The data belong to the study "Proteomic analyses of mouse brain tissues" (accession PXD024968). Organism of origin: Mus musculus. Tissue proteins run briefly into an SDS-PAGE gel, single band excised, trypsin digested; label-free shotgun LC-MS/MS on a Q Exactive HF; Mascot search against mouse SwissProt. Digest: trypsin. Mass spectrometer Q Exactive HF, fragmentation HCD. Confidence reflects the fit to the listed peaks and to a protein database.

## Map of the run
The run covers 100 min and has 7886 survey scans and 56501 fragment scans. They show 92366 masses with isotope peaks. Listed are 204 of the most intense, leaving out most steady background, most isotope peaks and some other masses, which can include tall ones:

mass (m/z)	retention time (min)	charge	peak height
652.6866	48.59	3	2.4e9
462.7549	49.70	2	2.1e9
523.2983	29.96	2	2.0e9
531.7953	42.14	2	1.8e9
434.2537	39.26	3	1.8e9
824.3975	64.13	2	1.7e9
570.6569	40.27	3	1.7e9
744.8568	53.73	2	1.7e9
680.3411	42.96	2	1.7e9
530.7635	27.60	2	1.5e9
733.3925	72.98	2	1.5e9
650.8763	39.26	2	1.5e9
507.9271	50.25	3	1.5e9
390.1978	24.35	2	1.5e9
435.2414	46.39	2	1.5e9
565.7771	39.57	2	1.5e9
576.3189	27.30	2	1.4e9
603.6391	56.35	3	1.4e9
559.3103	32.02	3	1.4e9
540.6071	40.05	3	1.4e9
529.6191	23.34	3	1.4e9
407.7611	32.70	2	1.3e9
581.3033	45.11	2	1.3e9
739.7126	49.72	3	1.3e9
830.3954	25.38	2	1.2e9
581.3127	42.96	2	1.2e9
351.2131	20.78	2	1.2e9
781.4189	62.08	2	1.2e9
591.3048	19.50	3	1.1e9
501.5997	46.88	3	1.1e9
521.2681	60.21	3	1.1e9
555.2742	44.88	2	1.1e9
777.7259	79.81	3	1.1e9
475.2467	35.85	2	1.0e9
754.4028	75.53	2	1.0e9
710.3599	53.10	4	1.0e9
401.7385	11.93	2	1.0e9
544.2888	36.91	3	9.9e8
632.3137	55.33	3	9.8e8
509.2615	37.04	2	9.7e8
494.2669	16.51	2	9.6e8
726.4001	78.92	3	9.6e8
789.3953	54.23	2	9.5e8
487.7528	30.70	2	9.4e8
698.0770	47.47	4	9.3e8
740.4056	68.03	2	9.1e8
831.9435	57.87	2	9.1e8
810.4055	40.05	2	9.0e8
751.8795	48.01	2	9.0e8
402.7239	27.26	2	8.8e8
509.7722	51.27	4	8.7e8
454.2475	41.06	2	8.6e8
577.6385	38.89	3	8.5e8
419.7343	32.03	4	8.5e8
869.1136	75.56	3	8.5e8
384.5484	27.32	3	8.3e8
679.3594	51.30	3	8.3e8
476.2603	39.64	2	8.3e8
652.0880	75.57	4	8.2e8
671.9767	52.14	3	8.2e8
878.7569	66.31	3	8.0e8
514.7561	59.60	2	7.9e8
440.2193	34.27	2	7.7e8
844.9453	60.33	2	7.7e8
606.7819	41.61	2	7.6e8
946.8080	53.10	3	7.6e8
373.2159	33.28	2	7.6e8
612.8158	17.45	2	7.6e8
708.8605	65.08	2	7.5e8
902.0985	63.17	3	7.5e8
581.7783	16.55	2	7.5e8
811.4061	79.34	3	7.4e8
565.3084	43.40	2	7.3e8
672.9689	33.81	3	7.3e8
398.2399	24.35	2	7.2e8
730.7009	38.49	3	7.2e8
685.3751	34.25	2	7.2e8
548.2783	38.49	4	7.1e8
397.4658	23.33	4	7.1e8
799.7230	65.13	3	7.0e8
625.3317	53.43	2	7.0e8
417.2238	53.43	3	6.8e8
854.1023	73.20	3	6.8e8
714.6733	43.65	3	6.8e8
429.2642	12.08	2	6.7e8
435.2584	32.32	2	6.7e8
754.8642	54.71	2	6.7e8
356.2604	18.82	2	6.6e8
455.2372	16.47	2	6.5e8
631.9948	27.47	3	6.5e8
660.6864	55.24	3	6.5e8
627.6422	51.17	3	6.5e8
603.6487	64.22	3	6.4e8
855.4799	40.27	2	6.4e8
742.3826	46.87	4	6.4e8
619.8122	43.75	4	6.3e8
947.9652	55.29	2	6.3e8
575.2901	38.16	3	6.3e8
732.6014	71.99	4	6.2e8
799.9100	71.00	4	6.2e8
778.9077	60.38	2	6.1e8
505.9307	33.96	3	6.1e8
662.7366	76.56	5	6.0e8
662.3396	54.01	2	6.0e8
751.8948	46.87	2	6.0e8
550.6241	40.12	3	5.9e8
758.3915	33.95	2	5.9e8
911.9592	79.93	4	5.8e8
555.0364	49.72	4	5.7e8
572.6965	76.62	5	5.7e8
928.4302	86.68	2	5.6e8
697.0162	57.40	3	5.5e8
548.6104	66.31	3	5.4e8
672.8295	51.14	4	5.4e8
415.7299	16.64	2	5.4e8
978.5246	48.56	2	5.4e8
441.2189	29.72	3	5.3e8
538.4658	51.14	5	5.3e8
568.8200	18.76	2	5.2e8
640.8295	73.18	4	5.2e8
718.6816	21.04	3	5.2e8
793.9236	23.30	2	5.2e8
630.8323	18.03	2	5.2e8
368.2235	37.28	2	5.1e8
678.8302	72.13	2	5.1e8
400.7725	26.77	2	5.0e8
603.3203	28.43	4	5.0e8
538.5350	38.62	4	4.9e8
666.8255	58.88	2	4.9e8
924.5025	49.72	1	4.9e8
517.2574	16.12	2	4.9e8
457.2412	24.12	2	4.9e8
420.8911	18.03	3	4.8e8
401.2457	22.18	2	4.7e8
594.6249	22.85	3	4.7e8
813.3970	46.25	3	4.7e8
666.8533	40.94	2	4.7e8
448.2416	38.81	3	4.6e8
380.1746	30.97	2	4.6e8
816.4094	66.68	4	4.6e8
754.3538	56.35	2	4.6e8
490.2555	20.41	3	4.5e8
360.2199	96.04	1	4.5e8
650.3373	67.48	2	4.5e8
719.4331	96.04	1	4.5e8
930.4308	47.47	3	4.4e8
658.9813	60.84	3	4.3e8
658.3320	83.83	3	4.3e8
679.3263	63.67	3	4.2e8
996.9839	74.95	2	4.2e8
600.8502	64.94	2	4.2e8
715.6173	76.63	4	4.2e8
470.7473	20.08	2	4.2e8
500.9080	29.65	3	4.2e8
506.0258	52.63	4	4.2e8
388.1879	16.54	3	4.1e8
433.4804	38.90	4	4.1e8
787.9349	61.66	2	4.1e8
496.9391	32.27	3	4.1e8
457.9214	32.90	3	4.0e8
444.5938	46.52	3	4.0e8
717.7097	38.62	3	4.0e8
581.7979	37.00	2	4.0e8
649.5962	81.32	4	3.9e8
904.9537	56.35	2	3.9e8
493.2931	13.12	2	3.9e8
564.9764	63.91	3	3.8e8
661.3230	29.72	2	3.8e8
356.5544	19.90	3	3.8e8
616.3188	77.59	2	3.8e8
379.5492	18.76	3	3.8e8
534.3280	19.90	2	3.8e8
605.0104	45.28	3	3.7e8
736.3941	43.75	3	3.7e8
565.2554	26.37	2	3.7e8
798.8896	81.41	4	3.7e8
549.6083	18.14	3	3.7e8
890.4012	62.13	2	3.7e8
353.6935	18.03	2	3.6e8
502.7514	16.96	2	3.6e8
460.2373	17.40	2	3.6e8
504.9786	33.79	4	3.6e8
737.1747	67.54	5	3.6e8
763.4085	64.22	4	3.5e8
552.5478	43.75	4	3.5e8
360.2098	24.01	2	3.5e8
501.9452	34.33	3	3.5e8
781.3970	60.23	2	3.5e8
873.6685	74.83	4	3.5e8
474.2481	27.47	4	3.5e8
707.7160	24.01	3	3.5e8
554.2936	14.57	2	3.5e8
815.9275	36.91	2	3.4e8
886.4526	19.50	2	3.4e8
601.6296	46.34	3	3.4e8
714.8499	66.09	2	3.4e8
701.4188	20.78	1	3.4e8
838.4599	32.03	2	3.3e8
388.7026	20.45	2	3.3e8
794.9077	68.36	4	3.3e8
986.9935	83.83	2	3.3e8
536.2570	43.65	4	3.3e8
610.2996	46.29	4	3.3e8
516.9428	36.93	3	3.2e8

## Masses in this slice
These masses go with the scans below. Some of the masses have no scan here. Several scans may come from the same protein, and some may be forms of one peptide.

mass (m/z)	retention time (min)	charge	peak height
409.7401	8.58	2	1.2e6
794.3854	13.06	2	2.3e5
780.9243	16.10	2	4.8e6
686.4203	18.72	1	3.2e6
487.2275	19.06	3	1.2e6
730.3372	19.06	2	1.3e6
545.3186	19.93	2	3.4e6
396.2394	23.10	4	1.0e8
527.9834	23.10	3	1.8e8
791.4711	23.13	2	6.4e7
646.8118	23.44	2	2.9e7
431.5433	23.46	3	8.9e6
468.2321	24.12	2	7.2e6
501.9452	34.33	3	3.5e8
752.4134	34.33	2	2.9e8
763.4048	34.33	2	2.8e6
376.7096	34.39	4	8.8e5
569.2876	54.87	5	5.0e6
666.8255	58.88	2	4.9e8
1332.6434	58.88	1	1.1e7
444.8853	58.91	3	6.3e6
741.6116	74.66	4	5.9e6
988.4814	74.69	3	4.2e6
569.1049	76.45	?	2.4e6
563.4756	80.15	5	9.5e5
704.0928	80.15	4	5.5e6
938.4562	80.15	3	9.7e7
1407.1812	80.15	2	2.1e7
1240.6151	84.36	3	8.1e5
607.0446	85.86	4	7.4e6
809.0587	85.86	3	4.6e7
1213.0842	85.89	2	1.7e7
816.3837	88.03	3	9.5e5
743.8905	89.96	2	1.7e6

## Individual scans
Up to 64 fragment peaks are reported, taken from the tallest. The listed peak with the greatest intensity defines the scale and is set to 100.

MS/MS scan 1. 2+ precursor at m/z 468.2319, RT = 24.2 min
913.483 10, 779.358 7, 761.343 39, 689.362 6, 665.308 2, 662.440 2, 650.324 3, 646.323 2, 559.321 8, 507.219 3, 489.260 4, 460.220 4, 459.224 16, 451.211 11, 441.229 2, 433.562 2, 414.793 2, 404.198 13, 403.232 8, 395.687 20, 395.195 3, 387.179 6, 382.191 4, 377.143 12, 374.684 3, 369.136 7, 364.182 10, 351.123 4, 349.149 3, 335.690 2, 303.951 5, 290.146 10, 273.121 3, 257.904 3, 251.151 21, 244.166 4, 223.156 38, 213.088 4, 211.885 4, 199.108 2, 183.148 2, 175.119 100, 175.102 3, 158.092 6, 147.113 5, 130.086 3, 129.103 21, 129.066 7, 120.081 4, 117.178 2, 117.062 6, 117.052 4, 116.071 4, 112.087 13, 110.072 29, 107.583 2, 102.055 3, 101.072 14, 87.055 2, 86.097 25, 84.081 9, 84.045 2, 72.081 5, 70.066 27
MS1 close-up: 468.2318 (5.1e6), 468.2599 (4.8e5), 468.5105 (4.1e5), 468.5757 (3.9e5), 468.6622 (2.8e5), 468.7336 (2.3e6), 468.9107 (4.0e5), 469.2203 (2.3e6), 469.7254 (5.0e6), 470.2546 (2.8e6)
Labelled peaks: [(175.119, "y1"), (761.343, "b8"), (70.066, "P immonium"), (86.097, "L/I immonium"), (395.687, "y7-NH3++"), (459.224, "precursor-H2O++"), (101.072, "a2"), (404.198, "y7++"), (112.087, "R-NH3 immonium"), (377.143, "b4"), (290.146, "y2"), (403.232, "y3"), (559.321, "y5"), (129.066, "b2"), (158.092, "y1-NH3"), (72.081, "V immonium"), (273.121, "y2-NH3"), (349.149, "a4"), (395.195, "y7-H2O++"), (646.323, "b7")]
First choice: GAPEGVIDR, carrying a sodium ion in place of a proton (+21.982 Da) at an undetermined site [0.90]
Source protein: Sarcoplasmic/endoplasmic reticulum calcium ATPase 1 (Atp2a1, Q8R429) (or a close relative)

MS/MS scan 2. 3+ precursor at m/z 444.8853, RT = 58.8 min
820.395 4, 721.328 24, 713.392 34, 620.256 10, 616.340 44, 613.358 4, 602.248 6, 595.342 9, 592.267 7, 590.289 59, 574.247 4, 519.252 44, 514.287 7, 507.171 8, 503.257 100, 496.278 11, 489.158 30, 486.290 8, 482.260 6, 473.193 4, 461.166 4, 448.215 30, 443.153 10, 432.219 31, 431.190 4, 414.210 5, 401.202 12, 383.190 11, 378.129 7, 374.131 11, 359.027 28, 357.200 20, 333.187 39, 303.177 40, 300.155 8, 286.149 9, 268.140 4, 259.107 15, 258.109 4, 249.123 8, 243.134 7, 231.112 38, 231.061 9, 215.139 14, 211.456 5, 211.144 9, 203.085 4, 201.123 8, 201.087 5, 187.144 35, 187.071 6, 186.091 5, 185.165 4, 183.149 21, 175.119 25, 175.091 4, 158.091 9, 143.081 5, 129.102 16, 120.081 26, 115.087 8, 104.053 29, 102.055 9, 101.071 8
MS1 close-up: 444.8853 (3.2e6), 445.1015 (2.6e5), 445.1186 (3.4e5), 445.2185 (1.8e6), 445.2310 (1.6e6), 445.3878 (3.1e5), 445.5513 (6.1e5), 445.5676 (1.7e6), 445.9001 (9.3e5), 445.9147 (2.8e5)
Labelled peaks: [(503.257, "y4"), (616.340, "y5"), (303.177, "y2"), (713.392, "y6"), (432.219, "y3"), (489.158, "b4-H2O"), (120.081, "F immonium"), (175.119, "y1"), (183.149, "internal LP-CO"), (357.200, "y6++"), (259.107, "b2-H2O"), (374.131, "b3-H2O"), (620.256, "b5"), (211.144, "internal LP"), (286.149, "y2-NH3"), (158.091, "y1-NH3"), (231.061, "internal DD"), (102.055, "a1"), (507.171, "b4"), (101.071, "Q immonium"), (249.123, "a2"), (378.129, "internal FDD"), (602.248, "b5-H2O"), (201.087, "internal AE"), (414.210, "y3-H2O"), (258.109, "internal EQ")]
First choice: EFDDLPLAEQR [0.99]
Source protein: Sarcoplasmic/endoplasmic reticulum calcium ATPase 1 (Atp2a1, Q8R429)
Probably co-isolated: TIEGIVMAADSAR [z=3] - b2 215.139, y3 333.187, b4 401.202, y4 448.215, b5 514.287, y5 519.252, y6 590.289, b6 613.358, y7 721.328, y8 820.395

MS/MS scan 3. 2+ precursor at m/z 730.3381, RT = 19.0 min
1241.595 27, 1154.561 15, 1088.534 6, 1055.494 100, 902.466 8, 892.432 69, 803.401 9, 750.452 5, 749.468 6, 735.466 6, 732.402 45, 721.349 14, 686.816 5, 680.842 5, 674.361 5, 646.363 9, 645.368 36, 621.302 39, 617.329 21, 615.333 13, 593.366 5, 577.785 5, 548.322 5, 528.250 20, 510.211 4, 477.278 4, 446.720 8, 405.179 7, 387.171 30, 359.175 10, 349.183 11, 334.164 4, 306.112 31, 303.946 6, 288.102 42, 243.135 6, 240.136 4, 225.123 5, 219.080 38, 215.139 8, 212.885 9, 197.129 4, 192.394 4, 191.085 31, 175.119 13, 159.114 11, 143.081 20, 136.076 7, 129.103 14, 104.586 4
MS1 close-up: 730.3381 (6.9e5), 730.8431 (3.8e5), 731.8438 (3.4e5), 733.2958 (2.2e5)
Labelled peaks: [(1055.494, "y9"), (892.432, "y8"), (732.402, "y7"), (288.102, "b3-H2O"), (621.302, "y11++"), (219.080, "b2"), (645.368, "y6"), (191.085, "a2"), (306.112, "b3"), (387.171, "b4-H2O"), (1241.595, "y11"), (528.250, "y9++"), (1154.561, "y10"), (175.119, "y1"), (349.183, "y3"), (446.720, "y8++"), (405.179, "b4"), (136.076, "Y immonium"), (577.785, "y10++"), (686.816, "y12++"), (477.278, "y4")]
First choice: SMSVYC[+57.0215]SPAKSSR [0.99]
Source protein: Sarcoplasmic/endoplasmic reticulum calcium ATPase 1 (Atp2a1, Q8R429)
Probably co-isolated: ELEGEVENEQKR [z=2] - b2 243.135, y5 674.361, y6 803.401, y7 902.466, y9 1088.534

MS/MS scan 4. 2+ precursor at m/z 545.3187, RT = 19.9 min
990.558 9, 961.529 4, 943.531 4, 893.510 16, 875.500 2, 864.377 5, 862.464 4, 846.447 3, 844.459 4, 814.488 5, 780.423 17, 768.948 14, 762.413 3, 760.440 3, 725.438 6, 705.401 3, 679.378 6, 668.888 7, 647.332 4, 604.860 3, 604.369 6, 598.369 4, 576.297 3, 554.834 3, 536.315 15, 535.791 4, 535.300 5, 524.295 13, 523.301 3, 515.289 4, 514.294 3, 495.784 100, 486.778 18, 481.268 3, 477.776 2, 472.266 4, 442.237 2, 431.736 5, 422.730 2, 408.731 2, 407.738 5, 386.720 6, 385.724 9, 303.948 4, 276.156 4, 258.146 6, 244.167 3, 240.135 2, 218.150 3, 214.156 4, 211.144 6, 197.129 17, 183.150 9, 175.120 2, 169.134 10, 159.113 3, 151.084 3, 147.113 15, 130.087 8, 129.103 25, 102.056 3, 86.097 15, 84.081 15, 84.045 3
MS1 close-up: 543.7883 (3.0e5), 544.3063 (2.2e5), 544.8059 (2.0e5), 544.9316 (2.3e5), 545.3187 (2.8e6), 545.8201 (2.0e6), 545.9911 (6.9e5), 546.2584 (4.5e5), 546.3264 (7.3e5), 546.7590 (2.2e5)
Labelled peaks: none made
First choice: none found

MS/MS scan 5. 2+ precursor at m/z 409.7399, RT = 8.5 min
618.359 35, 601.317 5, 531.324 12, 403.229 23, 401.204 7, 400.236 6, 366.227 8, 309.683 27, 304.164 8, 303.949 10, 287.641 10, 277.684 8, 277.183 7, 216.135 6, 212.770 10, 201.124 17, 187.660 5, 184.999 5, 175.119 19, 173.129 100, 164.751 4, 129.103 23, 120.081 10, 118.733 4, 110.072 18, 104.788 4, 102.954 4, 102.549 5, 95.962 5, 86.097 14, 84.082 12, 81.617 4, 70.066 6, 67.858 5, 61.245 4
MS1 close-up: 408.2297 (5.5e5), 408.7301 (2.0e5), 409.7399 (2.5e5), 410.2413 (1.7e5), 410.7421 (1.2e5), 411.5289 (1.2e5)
Labelled peaks: [(173.129, "a2"), (618.359, "y5"), (309.683, "y5++"), (403.229, "y3"), (175.119, "y1"), (201.124, "b2"), (86.097, "L/I immonium"), (531.324, "y4"), (84.082, "K-NH3 immonium"), (304.164, "y2"), (366.227, "y6++"), (216.135, "internal SK")]
First choice: SLSKVER [0.99]
Source protein: Sarcoplasmic/endoplasmic reticulum calcium ATPase 1 (Atp2a1, Q8R429) (or a close relative)

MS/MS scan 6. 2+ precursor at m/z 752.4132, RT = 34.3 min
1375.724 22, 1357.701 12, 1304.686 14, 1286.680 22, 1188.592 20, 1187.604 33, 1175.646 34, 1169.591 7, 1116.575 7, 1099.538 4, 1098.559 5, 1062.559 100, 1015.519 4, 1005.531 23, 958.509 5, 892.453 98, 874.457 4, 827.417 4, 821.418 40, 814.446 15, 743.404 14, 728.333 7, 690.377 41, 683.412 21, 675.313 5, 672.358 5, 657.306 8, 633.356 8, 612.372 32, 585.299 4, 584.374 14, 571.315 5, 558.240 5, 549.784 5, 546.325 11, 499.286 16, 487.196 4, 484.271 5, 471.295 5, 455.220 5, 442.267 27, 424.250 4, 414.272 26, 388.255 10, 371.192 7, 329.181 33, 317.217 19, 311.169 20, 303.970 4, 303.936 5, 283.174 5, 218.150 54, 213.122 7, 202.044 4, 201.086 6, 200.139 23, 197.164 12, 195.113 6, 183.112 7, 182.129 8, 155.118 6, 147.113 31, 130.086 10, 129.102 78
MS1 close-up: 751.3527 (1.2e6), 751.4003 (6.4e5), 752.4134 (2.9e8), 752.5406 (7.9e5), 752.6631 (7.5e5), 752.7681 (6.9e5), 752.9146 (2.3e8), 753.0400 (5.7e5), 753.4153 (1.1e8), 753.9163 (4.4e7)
Labelled peaks: [(1062.559, "y12"), (892.453, "y10"), (129.102, "y1-H2O"), (218.150, "y2"), (690.377, "y8"), (821.418, "y9"), (1175.646, "y13"), (1187.604, "b13"), (329.181, "b3"), (612.372, "b6"), (147.113, "y1"), (442.267, "b4"), (414.272, "a4"), (200.139, "b2"), (1005.531, "y11"), (1375.724, "y15"), (1286.680, "b14"), (683.412, "b7"), (311.169, "b3-H2O"), (317.217, "y3"), (499.286, "b5"), (814.446, "b8"), (1304.686, "y14"), (584.374, "a6"), (743.404, "precursor-H2O++"), (1357.701, "b15"), (546.325, "y6"), (388.255, "y4"), (130.086, "y1-NH3"), (633.356, "y7"), (182.129, "b2-H2O"), (371.192, "internal AEIG"), (1169.591, "b13-H2O"), (1116.575, "b12"), (183.112, "b2-NH3"), (201.086, "internal AE"), (471.295, "y5-H2O"), (958.509, "b10"), (549.784, "b12-H2O++"), (1098.559, "b12-H2O"), (585.299, "b13-H2O++"), (424.250, "b4-H2O"), (1015.519, "b11"), (1099.538, "b12-NH3")]
First choice: KAEIGIAMGSGTAVAK [0.99]
Source protein: Sarcoplasmic/endoplasmic reticulum calcium ATPase 1 (Atp2a1, Q8R429) (or a close relative)

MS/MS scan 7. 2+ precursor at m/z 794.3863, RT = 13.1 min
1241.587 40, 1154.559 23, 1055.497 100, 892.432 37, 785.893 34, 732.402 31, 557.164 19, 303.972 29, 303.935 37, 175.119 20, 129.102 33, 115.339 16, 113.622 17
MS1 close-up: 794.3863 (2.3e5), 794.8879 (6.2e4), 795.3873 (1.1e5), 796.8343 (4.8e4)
Compared with scan 3, the neutral mass is about 128.10 Da heavier. The peaks in common include scan 3's y1, y7, y8, y9, y10 and y11.
Labelled peaks: [(1055.497, "y9"), (1241.587, "y11"), (892.432, "y8"), (732.402, "y7"), (1154.559, "y10"), (175.119, "y1")]
First choice: KSMSVYC[+57.0215]SPAKSSR [0.90]
Source protein: Sarcoplasmic/endoplasmic reticulum calcium ATPase 1 (Atp2a1, Q8R429)

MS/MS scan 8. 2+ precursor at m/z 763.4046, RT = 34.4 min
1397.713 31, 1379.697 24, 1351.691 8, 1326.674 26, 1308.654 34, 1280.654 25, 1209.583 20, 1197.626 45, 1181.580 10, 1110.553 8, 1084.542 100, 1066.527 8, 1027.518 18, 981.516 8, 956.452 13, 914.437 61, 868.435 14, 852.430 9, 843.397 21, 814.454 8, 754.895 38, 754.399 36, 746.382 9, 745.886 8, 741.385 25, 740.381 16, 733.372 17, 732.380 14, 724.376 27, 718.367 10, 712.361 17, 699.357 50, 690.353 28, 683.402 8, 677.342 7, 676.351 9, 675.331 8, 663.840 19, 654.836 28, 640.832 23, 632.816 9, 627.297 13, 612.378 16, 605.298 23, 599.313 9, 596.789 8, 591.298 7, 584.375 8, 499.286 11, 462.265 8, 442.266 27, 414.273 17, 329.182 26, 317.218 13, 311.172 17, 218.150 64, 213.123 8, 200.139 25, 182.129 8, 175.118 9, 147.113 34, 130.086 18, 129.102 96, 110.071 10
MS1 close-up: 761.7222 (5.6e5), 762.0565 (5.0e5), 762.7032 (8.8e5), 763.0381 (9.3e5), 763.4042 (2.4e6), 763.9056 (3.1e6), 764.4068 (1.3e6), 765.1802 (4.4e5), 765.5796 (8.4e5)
Labelled peaks: none made
First choice: no confident match

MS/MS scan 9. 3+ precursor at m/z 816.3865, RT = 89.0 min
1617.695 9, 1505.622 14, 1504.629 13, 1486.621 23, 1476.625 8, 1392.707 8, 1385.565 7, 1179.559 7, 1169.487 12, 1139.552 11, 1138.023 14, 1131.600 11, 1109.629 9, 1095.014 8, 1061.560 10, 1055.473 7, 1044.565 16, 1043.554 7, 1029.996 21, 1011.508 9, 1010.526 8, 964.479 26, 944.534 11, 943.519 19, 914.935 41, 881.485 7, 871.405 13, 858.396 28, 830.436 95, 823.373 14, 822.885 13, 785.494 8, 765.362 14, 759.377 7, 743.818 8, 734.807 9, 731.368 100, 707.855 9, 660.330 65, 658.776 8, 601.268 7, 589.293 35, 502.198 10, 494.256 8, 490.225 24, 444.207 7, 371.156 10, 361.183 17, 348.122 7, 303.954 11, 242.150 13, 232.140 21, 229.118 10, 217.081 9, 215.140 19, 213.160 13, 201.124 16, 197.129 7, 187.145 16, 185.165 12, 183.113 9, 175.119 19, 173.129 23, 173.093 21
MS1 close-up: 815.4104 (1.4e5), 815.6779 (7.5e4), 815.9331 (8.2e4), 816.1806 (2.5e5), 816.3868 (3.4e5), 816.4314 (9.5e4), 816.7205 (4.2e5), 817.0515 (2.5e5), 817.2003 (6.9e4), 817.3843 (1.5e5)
Labelled peaks: [(731.368, "y7"), (830.436, "y8"), (660.330, "y6"), (914.935, "y17++"), (589.293, "y5"), (858.396, "y16++"), (964.479, "y18++"), (490.225, "y4"), (1486.621, "b14-H2O"), (232.140, "y2"), (1029.996, "y19++"), (173.093, "b2"), (943.519, "y9"), (175.119, "y1"), (215.140, "internal TI"), (361.183, "y3"), (187.145, "internal TI-CO"), (201.124, "internal VE-CO"), (1044.565, "y10"), (1505.622, "b14 iso1"), (765.362, "y14++"), (1138.023, "y21++"), (822.885, "y15++"), (1504.629, "b14"), (213.160, "internal VL"), (242.150, "internal VAA"), (1169.487, "b11"), (185.165, "internal VL-CO"), (1131.600, "y11"), (502.198, "b5-H2O"), (229.118, "internal VE"), (371.156, "b4-H2O"), (1617.695, "b15"), (217.081, "internal SE"), (1392.707, "y13"), (1476.625, "a14"), (1385.565, "b13-H2O"), (348.122, "internal SEM"), (601.268, "b6-H2O"), (197.129, "internal TI-H2O")]
First choice: TASEMVLADDNFSTIVAAVEEGR plus a sodium ion in place of a proton (+21.982 Da), site not determined [0.90]
Source protein: Sarcoplasmic/endoplasmic reticulum calcium ATPase 1 (Atp2a1, Q8R429) (or a close relative)

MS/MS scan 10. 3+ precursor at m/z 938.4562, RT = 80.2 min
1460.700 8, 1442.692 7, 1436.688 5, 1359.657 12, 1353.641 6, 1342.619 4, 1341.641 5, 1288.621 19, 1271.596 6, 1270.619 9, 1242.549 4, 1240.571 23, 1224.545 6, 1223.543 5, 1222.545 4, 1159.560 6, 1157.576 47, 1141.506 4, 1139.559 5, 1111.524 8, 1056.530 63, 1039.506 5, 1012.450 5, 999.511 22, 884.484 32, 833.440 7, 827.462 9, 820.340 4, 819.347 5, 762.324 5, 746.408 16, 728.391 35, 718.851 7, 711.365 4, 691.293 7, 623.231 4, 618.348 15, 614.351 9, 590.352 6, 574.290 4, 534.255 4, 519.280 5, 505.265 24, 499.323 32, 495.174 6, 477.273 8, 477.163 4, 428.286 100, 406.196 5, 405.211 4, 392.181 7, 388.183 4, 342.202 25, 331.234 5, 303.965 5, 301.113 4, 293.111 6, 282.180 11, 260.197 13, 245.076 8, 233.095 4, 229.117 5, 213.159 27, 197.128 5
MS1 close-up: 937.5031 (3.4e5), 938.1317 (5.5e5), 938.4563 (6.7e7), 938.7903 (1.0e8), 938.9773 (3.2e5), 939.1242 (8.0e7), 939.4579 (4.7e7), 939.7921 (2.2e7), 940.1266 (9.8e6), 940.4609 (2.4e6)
Labelled peaks: [(428.286, "y4"), (1056.530, "y11"), (1157.576, "y12"), (728.391, "y7"), (884.484, "y9"), (499.323, "y5"), (213.159, "b2"), (342.202, "b3"), (505.265, "b4"), (1240.571, "b10"), (999.511, "y10"), (1288.621, "y13"), (746.408, "b6"), (618.348, "b5"), (260.197, "y2"), (1359.657, "y14"), (282.180, "internal PAL"), (1270.619, "y13-H2O"), (827.462, "y8"), (614.351, "y6"), (1111.524, "b9"), (1460.700, "y15"), (245.076, "internal DE"), (477.273, "a4"), (392.181, "internal VEY"), (833.440, "b7"), (1442.692, "y15-H2O"), (1224.545, "b10-NH3 iso1"), (495.174, "internal SYDE"), (293.111, "internal EY"), (590.352, "a5"), (1271.596, "y13-NH3"), (406.196, "internal EYL"), (1139.559, "y12-H2O"), (331.234, "y3"), (1341.641, "y14-H2O"), (1039.506, "y11-NH3"), (1223.543, "b10-NH3"), (1436.688, "b12-H2O"), (229.117, "internal VE"), (1342.619, "y14-NH3"), (388.183, "internal EYL-H2O"), (405.211, "internal YLQ"), (711.365, "y7-NH3"), (233.095, "internal MT"), (534.255, "internal EYLQ"), (301.113, "internal NDA")]
First choice: IVEYLQSYDEITAMTGDGVNDAPALK [0.99]
Source protein: Sarcoplasmic/endoplasmic reticulum calcium ATPase 1 (Atp2a1, Q8R429)

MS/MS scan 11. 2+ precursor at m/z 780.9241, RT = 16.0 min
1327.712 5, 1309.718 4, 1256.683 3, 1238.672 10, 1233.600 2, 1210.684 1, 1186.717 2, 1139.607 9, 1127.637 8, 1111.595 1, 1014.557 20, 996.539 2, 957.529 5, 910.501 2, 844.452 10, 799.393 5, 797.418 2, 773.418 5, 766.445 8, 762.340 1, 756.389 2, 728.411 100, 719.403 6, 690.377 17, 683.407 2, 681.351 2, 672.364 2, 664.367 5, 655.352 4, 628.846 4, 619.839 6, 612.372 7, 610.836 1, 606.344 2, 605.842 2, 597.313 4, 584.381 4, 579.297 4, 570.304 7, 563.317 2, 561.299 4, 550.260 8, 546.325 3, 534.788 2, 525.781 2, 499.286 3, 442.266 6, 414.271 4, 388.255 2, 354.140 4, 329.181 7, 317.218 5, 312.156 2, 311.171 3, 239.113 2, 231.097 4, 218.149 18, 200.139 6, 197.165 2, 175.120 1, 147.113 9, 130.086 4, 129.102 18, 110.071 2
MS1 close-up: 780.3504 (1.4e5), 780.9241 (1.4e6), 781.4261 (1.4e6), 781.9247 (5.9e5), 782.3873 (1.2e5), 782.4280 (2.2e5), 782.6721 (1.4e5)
Against scan 6, this peptide measures about 57.02 Da heavier. The peaks in common include that scan's b6, b7, y1, y2, y3, y4, y6 and y8.
Labelled peaks: [(218.149, "y2"), (129.102, "y1-H2O"), (690.377, "y8"), (147.113, "y1"), (612.372, "b6"), (329.181, "b3"), (442.266, "b4"), (200.139, "b2"), (317.218, "y3"), (130.086, "y1-NH3"), (414.271, "a4"), (546.325, "y6"), (311.171, "b3-H2O"), (499.286, "b5"), (683.407, "b7"), (681.351, "y14++"), (312.156, "b3-NH3"), (388.255, "y4")]
First choice: KAEIGIAM[+57.0215]GSGTAVAK [0.75]
Source protein: Sarcoplasmic/endoplasmic reticulum calcium ATPase 1 (Atp2a1, Q8R429) (or a close relative), if the peptide is right

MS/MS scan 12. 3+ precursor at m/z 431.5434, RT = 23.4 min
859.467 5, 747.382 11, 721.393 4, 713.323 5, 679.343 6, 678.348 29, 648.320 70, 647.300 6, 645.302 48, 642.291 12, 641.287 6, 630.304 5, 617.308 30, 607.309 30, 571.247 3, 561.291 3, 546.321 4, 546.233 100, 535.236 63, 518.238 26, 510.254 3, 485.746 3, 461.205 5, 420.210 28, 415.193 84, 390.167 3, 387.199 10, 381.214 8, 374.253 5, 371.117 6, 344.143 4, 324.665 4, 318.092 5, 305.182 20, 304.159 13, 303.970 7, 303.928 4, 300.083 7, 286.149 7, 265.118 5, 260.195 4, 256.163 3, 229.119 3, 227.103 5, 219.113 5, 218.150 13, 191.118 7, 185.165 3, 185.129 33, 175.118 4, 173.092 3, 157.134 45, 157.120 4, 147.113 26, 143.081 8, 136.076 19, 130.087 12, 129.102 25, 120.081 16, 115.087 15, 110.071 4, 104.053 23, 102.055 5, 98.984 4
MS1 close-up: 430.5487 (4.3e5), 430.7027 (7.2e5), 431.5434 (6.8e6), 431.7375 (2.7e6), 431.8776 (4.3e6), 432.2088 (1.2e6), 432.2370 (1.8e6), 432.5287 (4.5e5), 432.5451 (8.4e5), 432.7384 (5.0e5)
Labelled peaks: [(546.233, "b4"), (415.193, "b3"), (648.320, "y6"), (535.236, "y5"), (645.302, "b5"), (617.308, "a5"), (420.210, "y4"), (147.113, "y1"), (518.238, "a4"), (129.102, "y1-H2O"), (104.053, "M immonium"), (305.182, "y3"), (218.150, "y2"), (130.087, "y1-NH3"), (747.382, "y7"), (387.199, "a3"), (300.083, "internal DDS-H2O"), (286.149, "b2"), (102.055, "E immonium"), (630.304, "y6-H2O"), (318.092, "internal DDS"), (324.665, "y6++"), (344.143, "internal LDD"), (229.119, "internal LD")]
First choice: REEMVLDDSAK [0.99]
Source protein: Sarcoplasmic/endoplasmic reticulum calcium ATPase 1 (Atp2a1, Q8R429)

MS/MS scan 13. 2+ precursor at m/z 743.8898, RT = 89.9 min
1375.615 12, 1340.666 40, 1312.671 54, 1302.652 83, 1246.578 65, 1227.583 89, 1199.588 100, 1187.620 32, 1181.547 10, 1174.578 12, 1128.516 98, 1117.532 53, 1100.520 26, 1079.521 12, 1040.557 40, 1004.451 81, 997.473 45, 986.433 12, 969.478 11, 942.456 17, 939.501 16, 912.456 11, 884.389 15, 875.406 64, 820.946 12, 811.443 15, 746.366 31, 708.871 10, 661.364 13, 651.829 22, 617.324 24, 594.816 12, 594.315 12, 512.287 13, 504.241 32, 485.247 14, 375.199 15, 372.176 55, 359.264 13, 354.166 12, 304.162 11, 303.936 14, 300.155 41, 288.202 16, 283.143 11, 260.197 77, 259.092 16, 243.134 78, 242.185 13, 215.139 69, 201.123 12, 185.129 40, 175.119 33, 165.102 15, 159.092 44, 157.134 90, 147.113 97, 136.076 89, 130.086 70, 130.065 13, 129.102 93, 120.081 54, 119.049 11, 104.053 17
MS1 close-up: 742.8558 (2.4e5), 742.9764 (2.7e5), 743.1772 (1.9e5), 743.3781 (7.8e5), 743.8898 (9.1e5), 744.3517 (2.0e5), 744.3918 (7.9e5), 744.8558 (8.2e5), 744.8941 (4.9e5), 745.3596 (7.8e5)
Labelled peaks: none made
First choice: unidentified

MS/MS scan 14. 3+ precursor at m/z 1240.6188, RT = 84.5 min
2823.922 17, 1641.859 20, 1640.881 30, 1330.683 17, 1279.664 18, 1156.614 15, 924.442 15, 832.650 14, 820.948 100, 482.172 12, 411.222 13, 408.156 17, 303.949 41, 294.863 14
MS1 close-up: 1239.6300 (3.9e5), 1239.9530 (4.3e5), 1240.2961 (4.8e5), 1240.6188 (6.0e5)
Labelled peaks: [(820.948, "y14++"), (1640.881, "y14"), (1279.664, "y23++"), (408.156, "b3"), (1156.614, "y21++")]
First choice: FMEYEMDLTFVGVVGMLDPPRKEVTGSIQLC[+57.0215]R picked at isotope +2 [0.60]
Source protein: Sarcoplasmic/endoplasmic reticulum calcium ATPase 1 (Atp2a1, Q8R429), if the peptide is right

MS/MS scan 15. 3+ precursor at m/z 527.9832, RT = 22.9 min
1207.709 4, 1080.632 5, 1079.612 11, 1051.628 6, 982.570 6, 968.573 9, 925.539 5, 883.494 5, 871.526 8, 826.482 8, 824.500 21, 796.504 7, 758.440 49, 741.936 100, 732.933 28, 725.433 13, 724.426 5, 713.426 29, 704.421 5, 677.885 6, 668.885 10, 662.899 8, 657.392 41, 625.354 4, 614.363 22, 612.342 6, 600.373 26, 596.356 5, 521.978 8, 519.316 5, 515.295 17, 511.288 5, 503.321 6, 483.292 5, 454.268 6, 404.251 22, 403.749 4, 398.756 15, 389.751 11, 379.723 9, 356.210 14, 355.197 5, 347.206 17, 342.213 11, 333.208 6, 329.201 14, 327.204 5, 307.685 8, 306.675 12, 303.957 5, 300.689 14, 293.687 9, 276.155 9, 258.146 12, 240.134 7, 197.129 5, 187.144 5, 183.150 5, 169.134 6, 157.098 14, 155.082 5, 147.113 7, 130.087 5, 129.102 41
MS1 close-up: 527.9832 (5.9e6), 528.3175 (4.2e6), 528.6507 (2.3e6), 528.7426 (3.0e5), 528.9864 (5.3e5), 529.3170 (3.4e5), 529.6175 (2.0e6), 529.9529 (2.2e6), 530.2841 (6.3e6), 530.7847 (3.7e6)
Labelled peaks: [(741.936, "y14++"), (758.440, "y7"), (129.102, "a2"), (657.392, "y6"), (713.426, "y13++"), (732.933, "y14-H2O++"), (600.373, "y5"), (614.363, "b6"), (404.251, "y3"), (824.500, "b8"), (515.295, "b5"), (347.206, "b7-H2O++"), (329.201, "y6++"), (300.689, "y5++"), (356.210, "b7++"), (157.098, "b2"), (258.146, "b3"), (1079.612, "b11"), (276.155, "y2"), (968.573, "y9"), (379.723, "y7++"), (662.899, "y12++"), (871.526, "y8"), (307.685, "b6++"), (521.978, "precursor-H2O+++"), (147.113, "y1"), (240.134, "b3-H2O"), (796.504, "a8"), (503.321, "y4"), (1051.628, "a11"), (169.134, "internal VP-CO"), (454.268, "b9-H2O++"), (982.570, "b10"), (704.421, "y13-H2O++"), (925.539, "b9"), (155.082, "internal GP"), (197.129, "internal VP"), (130.087, "y1-NH3"), (596.356, "b6-H2O"), (355.197, "internal TGPV"), (403.749, "b8-H2O++")]
First choice: VGTTRVPLTGPVKEK [0.99]
Source protein: Sarcoplasmic/endoplasmic reticulum calcium ATPase 1 (Atp2a1, Q8R429)

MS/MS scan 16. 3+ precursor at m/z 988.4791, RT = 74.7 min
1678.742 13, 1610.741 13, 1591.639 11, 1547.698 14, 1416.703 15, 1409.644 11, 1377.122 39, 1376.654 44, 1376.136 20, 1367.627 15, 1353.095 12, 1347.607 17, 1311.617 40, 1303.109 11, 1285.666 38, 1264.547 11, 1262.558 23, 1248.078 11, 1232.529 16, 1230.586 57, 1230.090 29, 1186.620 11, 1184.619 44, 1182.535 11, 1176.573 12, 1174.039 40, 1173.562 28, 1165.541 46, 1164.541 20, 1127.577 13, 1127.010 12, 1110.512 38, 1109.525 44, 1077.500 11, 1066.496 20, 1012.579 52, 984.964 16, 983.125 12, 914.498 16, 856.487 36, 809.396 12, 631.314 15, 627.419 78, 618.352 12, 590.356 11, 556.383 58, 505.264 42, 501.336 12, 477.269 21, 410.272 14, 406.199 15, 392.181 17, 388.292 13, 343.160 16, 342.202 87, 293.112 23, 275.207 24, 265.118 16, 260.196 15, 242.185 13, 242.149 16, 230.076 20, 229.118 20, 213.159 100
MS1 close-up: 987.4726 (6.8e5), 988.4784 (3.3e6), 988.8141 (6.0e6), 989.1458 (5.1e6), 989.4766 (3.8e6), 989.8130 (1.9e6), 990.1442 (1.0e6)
Compared with scan 10, this peptide measures about 150.07 Da heavier. Recurring here: scan 10's b2, b3, b4 and b5.
Labelled peaks: [(213.159, "b2"), (342.202, "b3"), (627.419, "y6"), (556.383, "y5"), (1230.586, "y23++ iso1"), (1012.579, "y10"), (1184.619, "y12"), (1109.525, "y21++"), (505.264, "b4"), (1311.617, "y24++"), (1285.666, "y13"), (856.487, "y8"), (1230.090, "y23++"), (1173.562, "y22++"), (275.207, "y2"), (1262.558, "b10"), (293.112, "internal EY"), (477.269, "a4"), (230.076, "internal ND"), (229.118, "internal VE"), (1376.136, "y25++"), (1164.541, "y22-H2O++"), (392.181, "internal VEY"), (265.118, "internal EY-CO"), (242.149, "internal LQ"), (1367.627, "y25-NH3++"), (1416.703, "y14"), (406.199, "internal EYL"), (1547.698, "b13"), (242.185, "internal LK"), (388.292, "y3"), (1678.742, "b14"), (618.352, "b5"), (1303.109, "y24-NH3++"), (590.356, "a5")]
First choice: IVEYLQSYDEITAMTGDGVNDAPALKK, carrying a sodium ion in place of a proton (+21.982 Da) at an undetermined site [0.90]
Source protein: Sarcoplasmic/endoplasmic reticulum calcium ATPase 1 (Atp2a1, Q8R429)

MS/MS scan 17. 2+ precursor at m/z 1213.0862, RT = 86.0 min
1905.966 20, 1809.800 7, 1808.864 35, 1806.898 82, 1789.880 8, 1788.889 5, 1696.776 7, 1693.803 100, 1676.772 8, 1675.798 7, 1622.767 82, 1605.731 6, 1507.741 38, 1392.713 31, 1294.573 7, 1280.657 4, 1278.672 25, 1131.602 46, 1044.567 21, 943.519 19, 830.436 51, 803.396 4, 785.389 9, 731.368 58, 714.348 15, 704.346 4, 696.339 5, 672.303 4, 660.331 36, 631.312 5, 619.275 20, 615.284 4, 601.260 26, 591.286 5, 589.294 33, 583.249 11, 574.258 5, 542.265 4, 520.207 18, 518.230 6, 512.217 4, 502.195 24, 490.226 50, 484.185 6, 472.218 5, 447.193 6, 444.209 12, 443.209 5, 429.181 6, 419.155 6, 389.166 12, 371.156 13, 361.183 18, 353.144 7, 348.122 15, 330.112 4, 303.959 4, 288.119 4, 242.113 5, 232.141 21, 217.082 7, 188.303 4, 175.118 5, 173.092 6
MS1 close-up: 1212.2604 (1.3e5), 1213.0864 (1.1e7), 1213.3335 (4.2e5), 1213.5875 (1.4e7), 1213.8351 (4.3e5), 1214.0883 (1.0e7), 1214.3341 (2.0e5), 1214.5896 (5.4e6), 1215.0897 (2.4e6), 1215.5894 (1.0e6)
Against scan 9, this peptide measures about 21.98 Da lighter. Recurring here: scan 9's y5, y6, y7, y8, y9, y10, y11 and y13.
Labelled peaks: [(1693.803, "y16"), (1622.767, "y15"), (1806.898, "y17"), (731.368, "y7"), (830.436, "y8"), (490.226, "y4"), (1131.602, "y11"), (1507.741, "y14"), (660.331, "y6"), (589.294, "y5"), (1392.713, "y13"), (601.260, "b6-H2O"), (1278.672, "y12"), (502.195, "b5-H2O"), (232.141, "y2"), (1044.567, "y10"), (619.275, "b6"), (1905.966, "y18"), (943.519, "y9"), (361.183, "y3"), (520.207, "b5"), (714.348, "b7-H2O"), (348.122, "internal SEM"), (371.156, "b4-H2O"), (389.166, "b4"), (785.389, "b8-H2O"), (1676.772, "b16-H2O"), (1789.880, "y17-H2O iso1"), (217.082, "internal SE"), (1294.573, "b12"), (1675.798, "y16-H2O"), (447.193, "internal SEMV"), (1605.731, "y15-NH3"), (173.092, "b2"), (1788.889, "y17-H2O"), (175.118, "y1"), (472.218, "y4-H2O"), (242.113, "b3-H2O"), (330.112, "internal SEM-H2O"), (288.119, "internal ASE"), (803.396, "b8")]
First choice: TASEMVLADDNFSTIVAAVEEGR [0.99]
Source protein: Sarcoplasmic/endoplasmic reticulum calcium ATPase 1 (Atp2a1, Q8R429) (or a close relative)

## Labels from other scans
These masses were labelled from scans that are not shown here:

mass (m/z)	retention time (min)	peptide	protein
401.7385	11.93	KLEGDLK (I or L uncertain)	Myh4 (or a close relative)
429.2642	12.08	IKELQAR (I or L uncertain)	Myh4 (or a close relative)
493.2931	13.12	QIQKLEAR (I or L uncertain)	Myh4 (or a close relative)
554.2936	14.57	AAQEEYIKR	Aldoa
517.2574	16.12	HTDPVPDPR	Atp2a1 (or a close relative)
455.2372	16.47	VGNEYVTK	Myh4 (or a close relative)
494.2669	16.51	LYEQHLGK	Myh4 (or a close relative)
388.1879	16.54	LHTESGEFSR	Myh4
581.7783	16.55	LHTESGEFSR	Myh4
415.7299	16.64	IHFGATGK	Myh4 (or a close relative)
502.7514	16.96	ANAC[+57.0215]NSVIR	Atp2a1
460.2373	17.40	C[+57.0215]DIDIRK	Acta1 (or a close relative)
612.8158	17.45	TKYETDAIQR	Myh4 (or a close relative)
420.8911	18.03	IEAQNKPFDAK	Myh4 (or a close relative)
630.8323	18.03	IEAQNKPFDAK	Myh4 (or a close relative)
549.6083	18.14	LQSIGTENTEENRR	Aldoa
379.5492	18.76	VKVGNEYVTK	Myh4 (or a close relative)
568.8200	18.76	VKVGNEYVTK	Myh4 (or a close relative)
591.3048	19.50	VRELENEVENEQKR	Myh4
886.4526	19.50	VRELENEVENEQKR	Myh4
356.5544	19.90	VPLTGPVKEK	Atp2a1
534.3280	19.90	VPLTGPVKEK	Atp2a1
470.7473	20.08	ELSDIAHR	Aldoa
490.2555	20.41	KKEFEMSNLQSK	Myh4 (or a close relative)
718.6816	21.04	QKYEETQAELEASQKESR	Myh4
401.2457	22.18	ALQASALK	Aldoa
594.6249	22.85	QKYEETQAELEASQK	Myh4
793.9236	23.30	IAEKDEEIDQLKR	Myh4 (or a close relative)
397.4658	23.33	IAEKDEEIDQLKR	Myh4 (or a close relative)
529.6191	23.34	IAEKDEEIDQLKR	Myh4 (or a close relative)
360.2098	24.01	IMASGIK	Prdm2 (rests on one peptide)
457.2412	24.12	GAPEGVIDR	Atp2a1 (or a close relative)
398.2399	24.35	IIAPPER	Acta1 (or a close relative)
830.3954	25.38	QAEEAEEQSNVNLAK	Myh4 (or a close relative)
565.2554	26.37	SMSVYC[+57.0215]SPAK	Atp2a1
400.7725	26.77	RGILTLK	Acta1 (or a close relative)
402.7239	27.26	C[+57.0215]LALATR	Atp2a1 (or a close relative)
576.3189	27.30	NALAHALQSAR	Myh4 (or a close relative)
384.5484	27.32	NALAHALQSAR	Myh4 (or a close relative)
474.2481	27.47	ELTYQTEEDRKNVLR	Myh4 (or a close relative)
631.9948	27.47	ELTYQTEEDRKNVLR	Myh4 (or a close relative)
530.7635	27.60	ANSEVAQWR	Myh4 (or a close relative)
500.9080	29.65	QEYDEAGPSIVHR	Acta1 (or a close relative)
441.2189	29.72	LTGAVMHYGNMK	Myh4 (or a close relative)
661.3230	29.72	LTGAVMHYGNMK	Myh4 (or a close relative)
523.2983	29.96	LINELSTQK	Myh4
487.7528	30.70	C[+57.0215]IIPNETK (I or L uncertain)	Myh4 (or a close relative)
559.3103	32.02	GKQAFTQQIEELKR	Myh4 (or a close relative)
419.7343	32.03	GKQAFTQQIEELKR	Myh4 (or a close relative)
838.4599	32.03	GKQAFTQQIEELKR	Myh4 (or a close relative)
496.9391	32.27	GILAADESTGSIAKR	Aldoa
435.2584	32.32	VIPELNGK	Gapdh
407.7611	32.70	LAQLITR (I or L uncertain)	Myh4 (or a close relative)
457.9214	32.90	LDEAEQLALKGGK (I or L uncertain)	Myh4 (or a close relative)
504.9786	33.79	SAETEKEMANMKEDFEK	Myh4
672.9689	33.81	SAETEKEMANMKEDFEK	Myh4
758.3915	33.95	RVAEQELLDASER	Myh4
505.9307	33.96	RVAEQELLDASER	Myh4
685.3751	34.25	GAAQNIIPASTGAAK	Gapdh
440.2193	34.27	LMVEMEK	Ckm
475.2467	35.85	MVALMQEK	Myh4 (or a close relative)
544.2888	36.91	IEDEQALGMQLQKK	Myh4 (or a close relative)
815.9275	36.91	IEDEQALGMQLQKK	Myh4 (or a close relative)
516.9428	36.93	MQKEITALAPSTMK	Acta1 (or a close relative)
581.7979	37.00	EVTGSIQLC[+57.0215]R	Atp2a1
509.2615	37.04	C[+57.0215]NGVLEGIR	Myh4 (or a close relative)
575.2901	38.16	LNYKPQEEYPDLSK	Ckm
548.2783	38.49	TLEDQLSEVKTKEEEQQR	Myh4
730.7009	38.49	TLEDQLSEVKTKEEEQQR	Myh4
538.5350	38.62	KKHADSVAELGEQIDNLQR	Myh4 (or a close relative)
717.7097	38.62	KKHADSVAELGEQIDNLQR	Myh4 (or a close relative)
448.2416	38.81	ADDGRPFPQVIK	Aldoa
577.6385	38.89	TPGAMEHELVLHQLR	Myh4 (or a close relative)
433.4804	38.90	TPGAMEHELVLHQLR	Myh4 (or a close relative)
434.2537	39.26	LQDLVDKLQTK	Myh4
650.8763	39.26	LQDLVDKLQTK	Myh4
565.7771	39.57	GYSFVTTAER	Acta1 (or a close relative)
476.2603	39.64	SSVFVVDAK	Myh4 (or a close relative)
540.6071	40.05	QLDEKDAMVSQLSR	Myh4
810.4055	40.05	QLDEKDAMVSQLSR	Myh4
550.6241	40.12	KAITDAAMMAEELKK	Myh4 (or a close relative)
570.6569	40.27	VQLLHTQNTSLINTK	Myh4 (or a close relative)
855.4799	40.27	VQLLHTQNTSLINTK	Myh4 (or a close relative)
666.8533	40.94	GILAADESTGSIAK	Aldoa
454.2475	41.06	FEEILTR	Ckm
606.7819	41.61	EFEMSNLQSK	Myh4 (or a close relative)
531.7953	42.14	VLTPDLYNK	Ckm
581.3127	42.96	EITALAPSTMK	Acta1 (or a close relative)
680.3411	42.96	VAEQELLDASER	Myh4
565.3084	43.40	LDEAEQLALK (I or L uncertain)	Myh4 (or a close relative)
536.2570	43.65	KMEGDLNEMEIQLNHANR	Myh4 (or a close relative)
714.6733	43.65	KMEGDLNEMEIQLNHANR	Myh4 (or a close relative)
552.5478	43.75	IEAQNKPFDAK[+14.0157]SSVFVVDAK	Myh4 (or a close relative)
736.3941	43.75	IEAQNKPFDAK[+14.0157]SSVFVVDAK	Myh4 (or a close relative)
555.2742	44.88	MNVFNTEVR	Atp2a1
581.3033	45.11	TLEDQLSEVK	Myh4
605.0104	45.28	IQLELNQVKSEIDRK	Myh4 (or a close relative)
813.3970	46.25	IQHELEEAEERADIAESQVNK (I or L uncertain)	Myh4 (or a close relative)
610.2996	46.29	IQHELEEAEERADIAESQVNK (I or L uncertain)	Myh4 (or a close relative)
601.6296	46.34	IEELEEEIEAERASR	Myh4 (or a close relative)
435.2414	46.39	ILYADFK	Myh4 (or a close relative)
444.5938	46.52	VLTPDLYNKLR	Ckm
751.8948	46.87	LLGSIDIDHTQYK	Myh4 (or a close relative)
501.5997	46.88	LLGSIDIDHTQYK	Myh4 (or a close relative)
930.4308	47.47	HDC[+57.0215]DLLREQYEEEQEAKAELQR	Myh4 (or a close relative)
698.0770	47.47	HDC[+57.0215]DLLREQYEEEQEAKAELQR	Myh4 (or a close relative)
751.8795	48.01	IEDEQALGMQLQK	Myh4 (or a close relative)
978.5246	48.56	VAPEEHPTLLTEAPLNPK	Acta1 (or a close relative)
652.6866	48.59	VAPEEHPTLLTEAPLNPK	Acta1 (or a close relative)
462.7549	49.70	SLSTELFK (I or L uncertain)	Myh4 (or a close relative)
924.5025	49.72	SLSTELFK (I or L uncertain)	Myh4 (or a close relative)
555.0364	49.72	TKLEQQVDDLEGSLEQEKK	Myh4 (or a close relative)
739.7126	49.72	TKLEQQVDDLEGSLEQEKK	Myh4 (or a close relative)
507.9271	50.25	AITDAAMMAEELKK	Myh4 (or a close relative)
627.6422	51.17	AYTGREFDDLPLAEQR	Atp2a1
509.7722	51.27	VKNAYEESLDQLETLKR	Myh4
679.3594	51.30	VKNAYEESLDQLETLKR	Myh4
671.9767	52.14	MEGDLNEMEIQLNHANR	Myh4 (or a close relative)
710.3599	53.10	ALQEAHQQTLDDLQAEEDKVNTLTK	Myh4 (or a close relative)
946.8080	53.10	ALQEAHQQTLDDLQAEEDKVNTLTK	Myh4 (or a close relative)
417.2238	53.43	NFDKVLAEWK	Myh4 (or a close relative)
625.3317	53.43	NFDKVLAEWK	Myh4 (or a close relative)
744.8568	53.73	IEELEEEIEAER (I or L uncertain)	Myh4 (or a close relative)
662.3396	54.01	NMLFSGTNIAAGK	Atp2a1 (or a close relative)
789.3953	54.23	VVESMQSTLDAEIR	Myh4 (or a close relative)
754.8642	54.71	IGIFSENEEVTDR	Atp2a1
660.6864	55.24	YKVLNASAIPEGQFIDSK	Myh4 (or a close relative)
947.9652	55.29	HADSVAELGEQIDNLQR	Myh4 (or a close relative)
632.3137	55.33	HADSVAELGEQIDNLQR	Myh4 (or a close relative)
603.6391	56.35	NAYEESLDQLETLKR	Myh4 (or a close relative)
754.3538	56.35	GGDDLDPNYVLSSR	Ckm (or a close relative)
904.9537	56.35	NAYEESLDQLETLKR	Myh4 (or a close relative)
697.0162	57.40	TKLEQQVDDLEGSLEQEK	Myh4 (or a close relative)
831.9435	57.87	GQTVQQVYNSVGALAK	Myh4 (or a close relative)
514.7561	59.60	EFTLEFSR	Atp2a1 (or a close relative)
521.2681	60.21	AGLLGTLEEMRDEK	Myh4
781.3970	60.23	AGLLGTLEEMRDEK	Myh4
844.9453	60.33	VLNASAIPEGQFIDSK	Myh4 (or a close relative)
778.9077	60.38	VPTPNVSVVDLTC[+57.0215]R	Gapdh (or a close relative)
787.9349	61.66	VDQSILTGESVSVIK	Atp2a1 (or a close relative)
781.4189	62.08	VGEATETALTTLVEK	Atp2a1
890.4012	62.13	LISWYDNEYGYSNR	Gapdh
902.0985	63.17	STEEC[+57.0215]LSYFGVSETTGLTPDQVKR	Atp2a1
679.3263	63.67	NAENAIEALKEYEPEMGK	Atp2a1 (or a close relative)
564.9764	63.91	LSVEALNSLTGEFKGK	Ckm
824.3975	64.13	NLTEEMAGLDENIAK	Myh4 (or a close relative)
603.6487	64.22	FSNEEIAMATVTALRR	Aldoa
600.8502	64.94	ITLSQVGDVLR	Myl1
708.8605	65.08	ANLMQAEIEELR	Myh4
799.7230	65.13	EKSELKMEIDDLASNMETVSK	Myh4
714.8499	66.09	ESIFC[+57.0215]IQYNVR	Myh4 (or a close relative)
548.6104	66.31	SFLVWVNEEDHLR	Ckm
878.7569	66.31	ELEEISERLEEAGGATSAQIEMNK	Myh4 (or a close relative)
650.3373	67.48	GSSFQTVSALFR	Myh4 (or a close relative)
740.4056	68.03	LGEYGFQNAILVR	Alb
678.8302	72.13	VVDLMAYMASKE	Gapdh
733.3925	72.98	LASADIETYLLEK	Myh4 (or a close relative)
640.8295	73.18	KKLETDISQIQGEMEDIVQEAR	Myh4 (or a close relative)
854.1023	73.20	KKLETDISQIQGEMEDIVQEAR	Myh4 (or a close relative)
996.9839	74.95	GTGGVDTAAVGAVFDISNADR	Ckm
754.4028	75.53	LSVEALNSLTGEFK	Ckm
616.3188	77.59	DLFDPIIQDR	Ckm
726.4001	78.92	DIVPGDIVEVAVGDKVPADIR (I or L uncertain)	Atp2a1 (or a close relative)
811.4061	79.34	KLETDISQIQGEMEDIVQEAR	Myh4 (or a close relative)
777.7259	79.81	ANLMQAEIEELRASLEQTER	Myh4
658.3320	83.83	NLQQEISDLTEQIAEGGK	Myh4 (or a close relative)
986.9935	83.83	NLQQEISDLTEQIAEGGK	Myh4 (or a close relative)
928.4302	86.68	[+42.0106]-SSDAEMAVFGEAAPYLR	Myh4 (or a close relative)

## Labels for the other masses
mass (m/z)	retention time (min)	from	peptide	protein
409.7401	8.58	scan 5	SLSKVER	Atp2a1 (or a close relative)
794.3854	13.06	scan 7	KSMSVYC[+57.0215]SPAKSSR	Atp2a1
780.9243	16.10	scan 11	KAEIGIAM[+57.0215]GSGTAVAK (uncertain)	Atp2a1 (or a close relative), if the peptide is right
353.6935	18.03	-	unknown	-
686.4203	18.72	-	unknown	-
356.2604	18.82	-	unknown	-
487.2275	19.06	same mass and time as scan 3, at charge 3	SMSVYC[+57.0215]SPAKSSR	Atp2a1
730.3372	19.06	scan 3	SMSVYC[+57.0215]SPAKSSR	Atp2a1
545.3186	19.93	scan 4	unknown	-
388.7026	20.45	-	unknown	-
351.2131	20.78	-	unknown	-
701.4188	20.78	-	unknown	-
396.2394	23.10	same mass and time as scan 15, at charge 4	VGTTRVPLTGPVKEK	Atp2a1
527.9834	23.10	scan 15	VGTTRVPLTGPVKEK	Atp2a1
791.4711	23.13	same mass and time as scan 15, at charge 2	VGTTRVPLTGPVKEK	Atp2a1
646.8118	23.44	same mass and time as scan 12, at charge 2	REEMVLDDSAK	Atp2a1
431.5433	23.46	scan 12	REEMVLDDSAK	Atp2a1
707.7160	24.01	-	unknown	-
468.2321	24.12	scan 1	GAPEGVIDR with a sodium ion in place of a proton (+21.982 Da) (unlocalised)	Atp2a1 (or a close relative)
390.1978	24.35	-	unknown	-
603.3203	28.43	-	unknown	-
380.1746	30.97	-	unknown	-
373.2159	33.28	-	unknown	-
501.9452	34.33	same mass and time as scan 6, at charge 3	KAEIGIAMGSGTAVAK	Atp2a1 (or a close relative)
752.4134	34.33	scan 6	KAEIGIAMGSGTAVAK	Atp2a1 (or a close relative)
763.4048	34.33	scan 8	unknown	-
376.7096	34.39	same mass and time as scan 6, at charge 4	KAEIGIAMGSGTAVAK	Atp2a1 (or a close relative)
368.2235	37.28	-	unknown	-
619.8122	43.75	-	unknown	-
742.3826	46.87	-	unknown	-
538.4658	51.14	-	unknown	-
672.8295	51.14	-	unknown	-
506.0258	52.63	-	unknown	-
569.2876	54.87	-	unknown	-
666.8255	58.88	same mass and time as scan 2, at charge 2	EFDDLPLAEQR	Atp2a1
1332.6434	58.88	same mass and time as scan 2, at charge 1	EFDDLPLAEQR	Atp2a1
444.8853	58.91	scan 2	EFDDLPLAEQR	Atp2a1
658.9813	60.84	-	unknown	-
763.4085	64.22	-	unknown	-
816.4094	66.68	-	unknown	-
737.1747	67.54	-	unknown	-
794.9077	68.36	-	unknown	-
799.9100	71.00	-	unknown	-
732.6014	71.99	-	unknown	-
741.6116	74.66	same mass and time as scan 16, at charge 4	IVEYLQSYDEITAMTGDGVNDAPALKK and a sodium ion in place of a proton (+21.982 Da), position not fixed by the fragments	Atp2a1
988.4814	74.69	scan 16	IVEYLQSYDEITAMTGDGVNDAPALKK + a sodium ion in place of a proton (+21.982 Da) (site open)	Atp2a1
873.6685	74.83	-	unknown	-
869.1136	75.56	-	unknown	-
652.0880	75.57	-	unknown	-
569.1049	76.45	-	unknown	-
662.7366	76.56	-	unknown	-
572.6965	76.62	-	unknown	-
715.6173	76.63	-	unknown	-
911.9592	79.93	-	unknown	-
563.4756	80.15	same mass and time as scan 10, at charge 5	IVEYLQSYDEITAMTGDGVNDAPALK	Atp2a1
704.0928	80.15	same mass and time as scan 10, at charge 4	IVEYLQSYDEITAMTGDGVNDAPALK	Atp2a1
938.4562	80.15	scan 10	IVEYLQSYDEITAMTGDGVNDAPALK	Atp2a1
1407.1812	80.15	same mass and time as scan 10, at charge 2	IVEYLQSYDEITAMTGDGVNDAPALK	Atp2a1
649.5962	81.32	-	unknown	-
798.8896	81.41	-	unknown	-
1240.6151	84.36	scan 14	FMEYEMDLTFVGVVGMLDPPRKEVTGSIQLC[+57.0215]R picked at isotope +2 (uncertain)	Atp2a1, if the peptide is right
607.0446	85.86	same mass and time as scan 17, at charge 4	TASEMVLADDNFSTIVAAVEEGR	Atp2a1 (or a close relative)
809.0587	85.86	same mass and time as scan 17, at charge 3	TASEMVLADDNFSTIVAAVEEGR	Atp2a1 (or a close relative)
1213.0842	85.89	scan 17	TASEMVLADDNFSTIVAAVEEGR	Atp2a1 (or a close relative)
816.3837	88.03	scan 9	TASEMVLADDNFSTIVAAVEEGR with a sodium ion in place of a proton (+21.982 Da); the site is not settled	Atp2a1 (or a close relative)
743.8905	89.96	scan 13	unknown	-
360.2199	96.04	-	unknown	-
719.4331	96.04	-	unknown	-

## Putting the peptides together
- Scans 1, 2, 3, 5, 6, 7, 9, 10, 12, 15, 16 and 17: 11 peptides of Sarcoplasmic/endoplasmic reticulum calcium ATPase 1 (Atp2a1, Q8R429). These scans cover residues 461-467, 492-505, 516-524, 530-544, 573-583, 657-667 and 687-751 of its 994 residues. 4 of the peptides could also come from a close relative. Scans 11 and 14 may belong here too.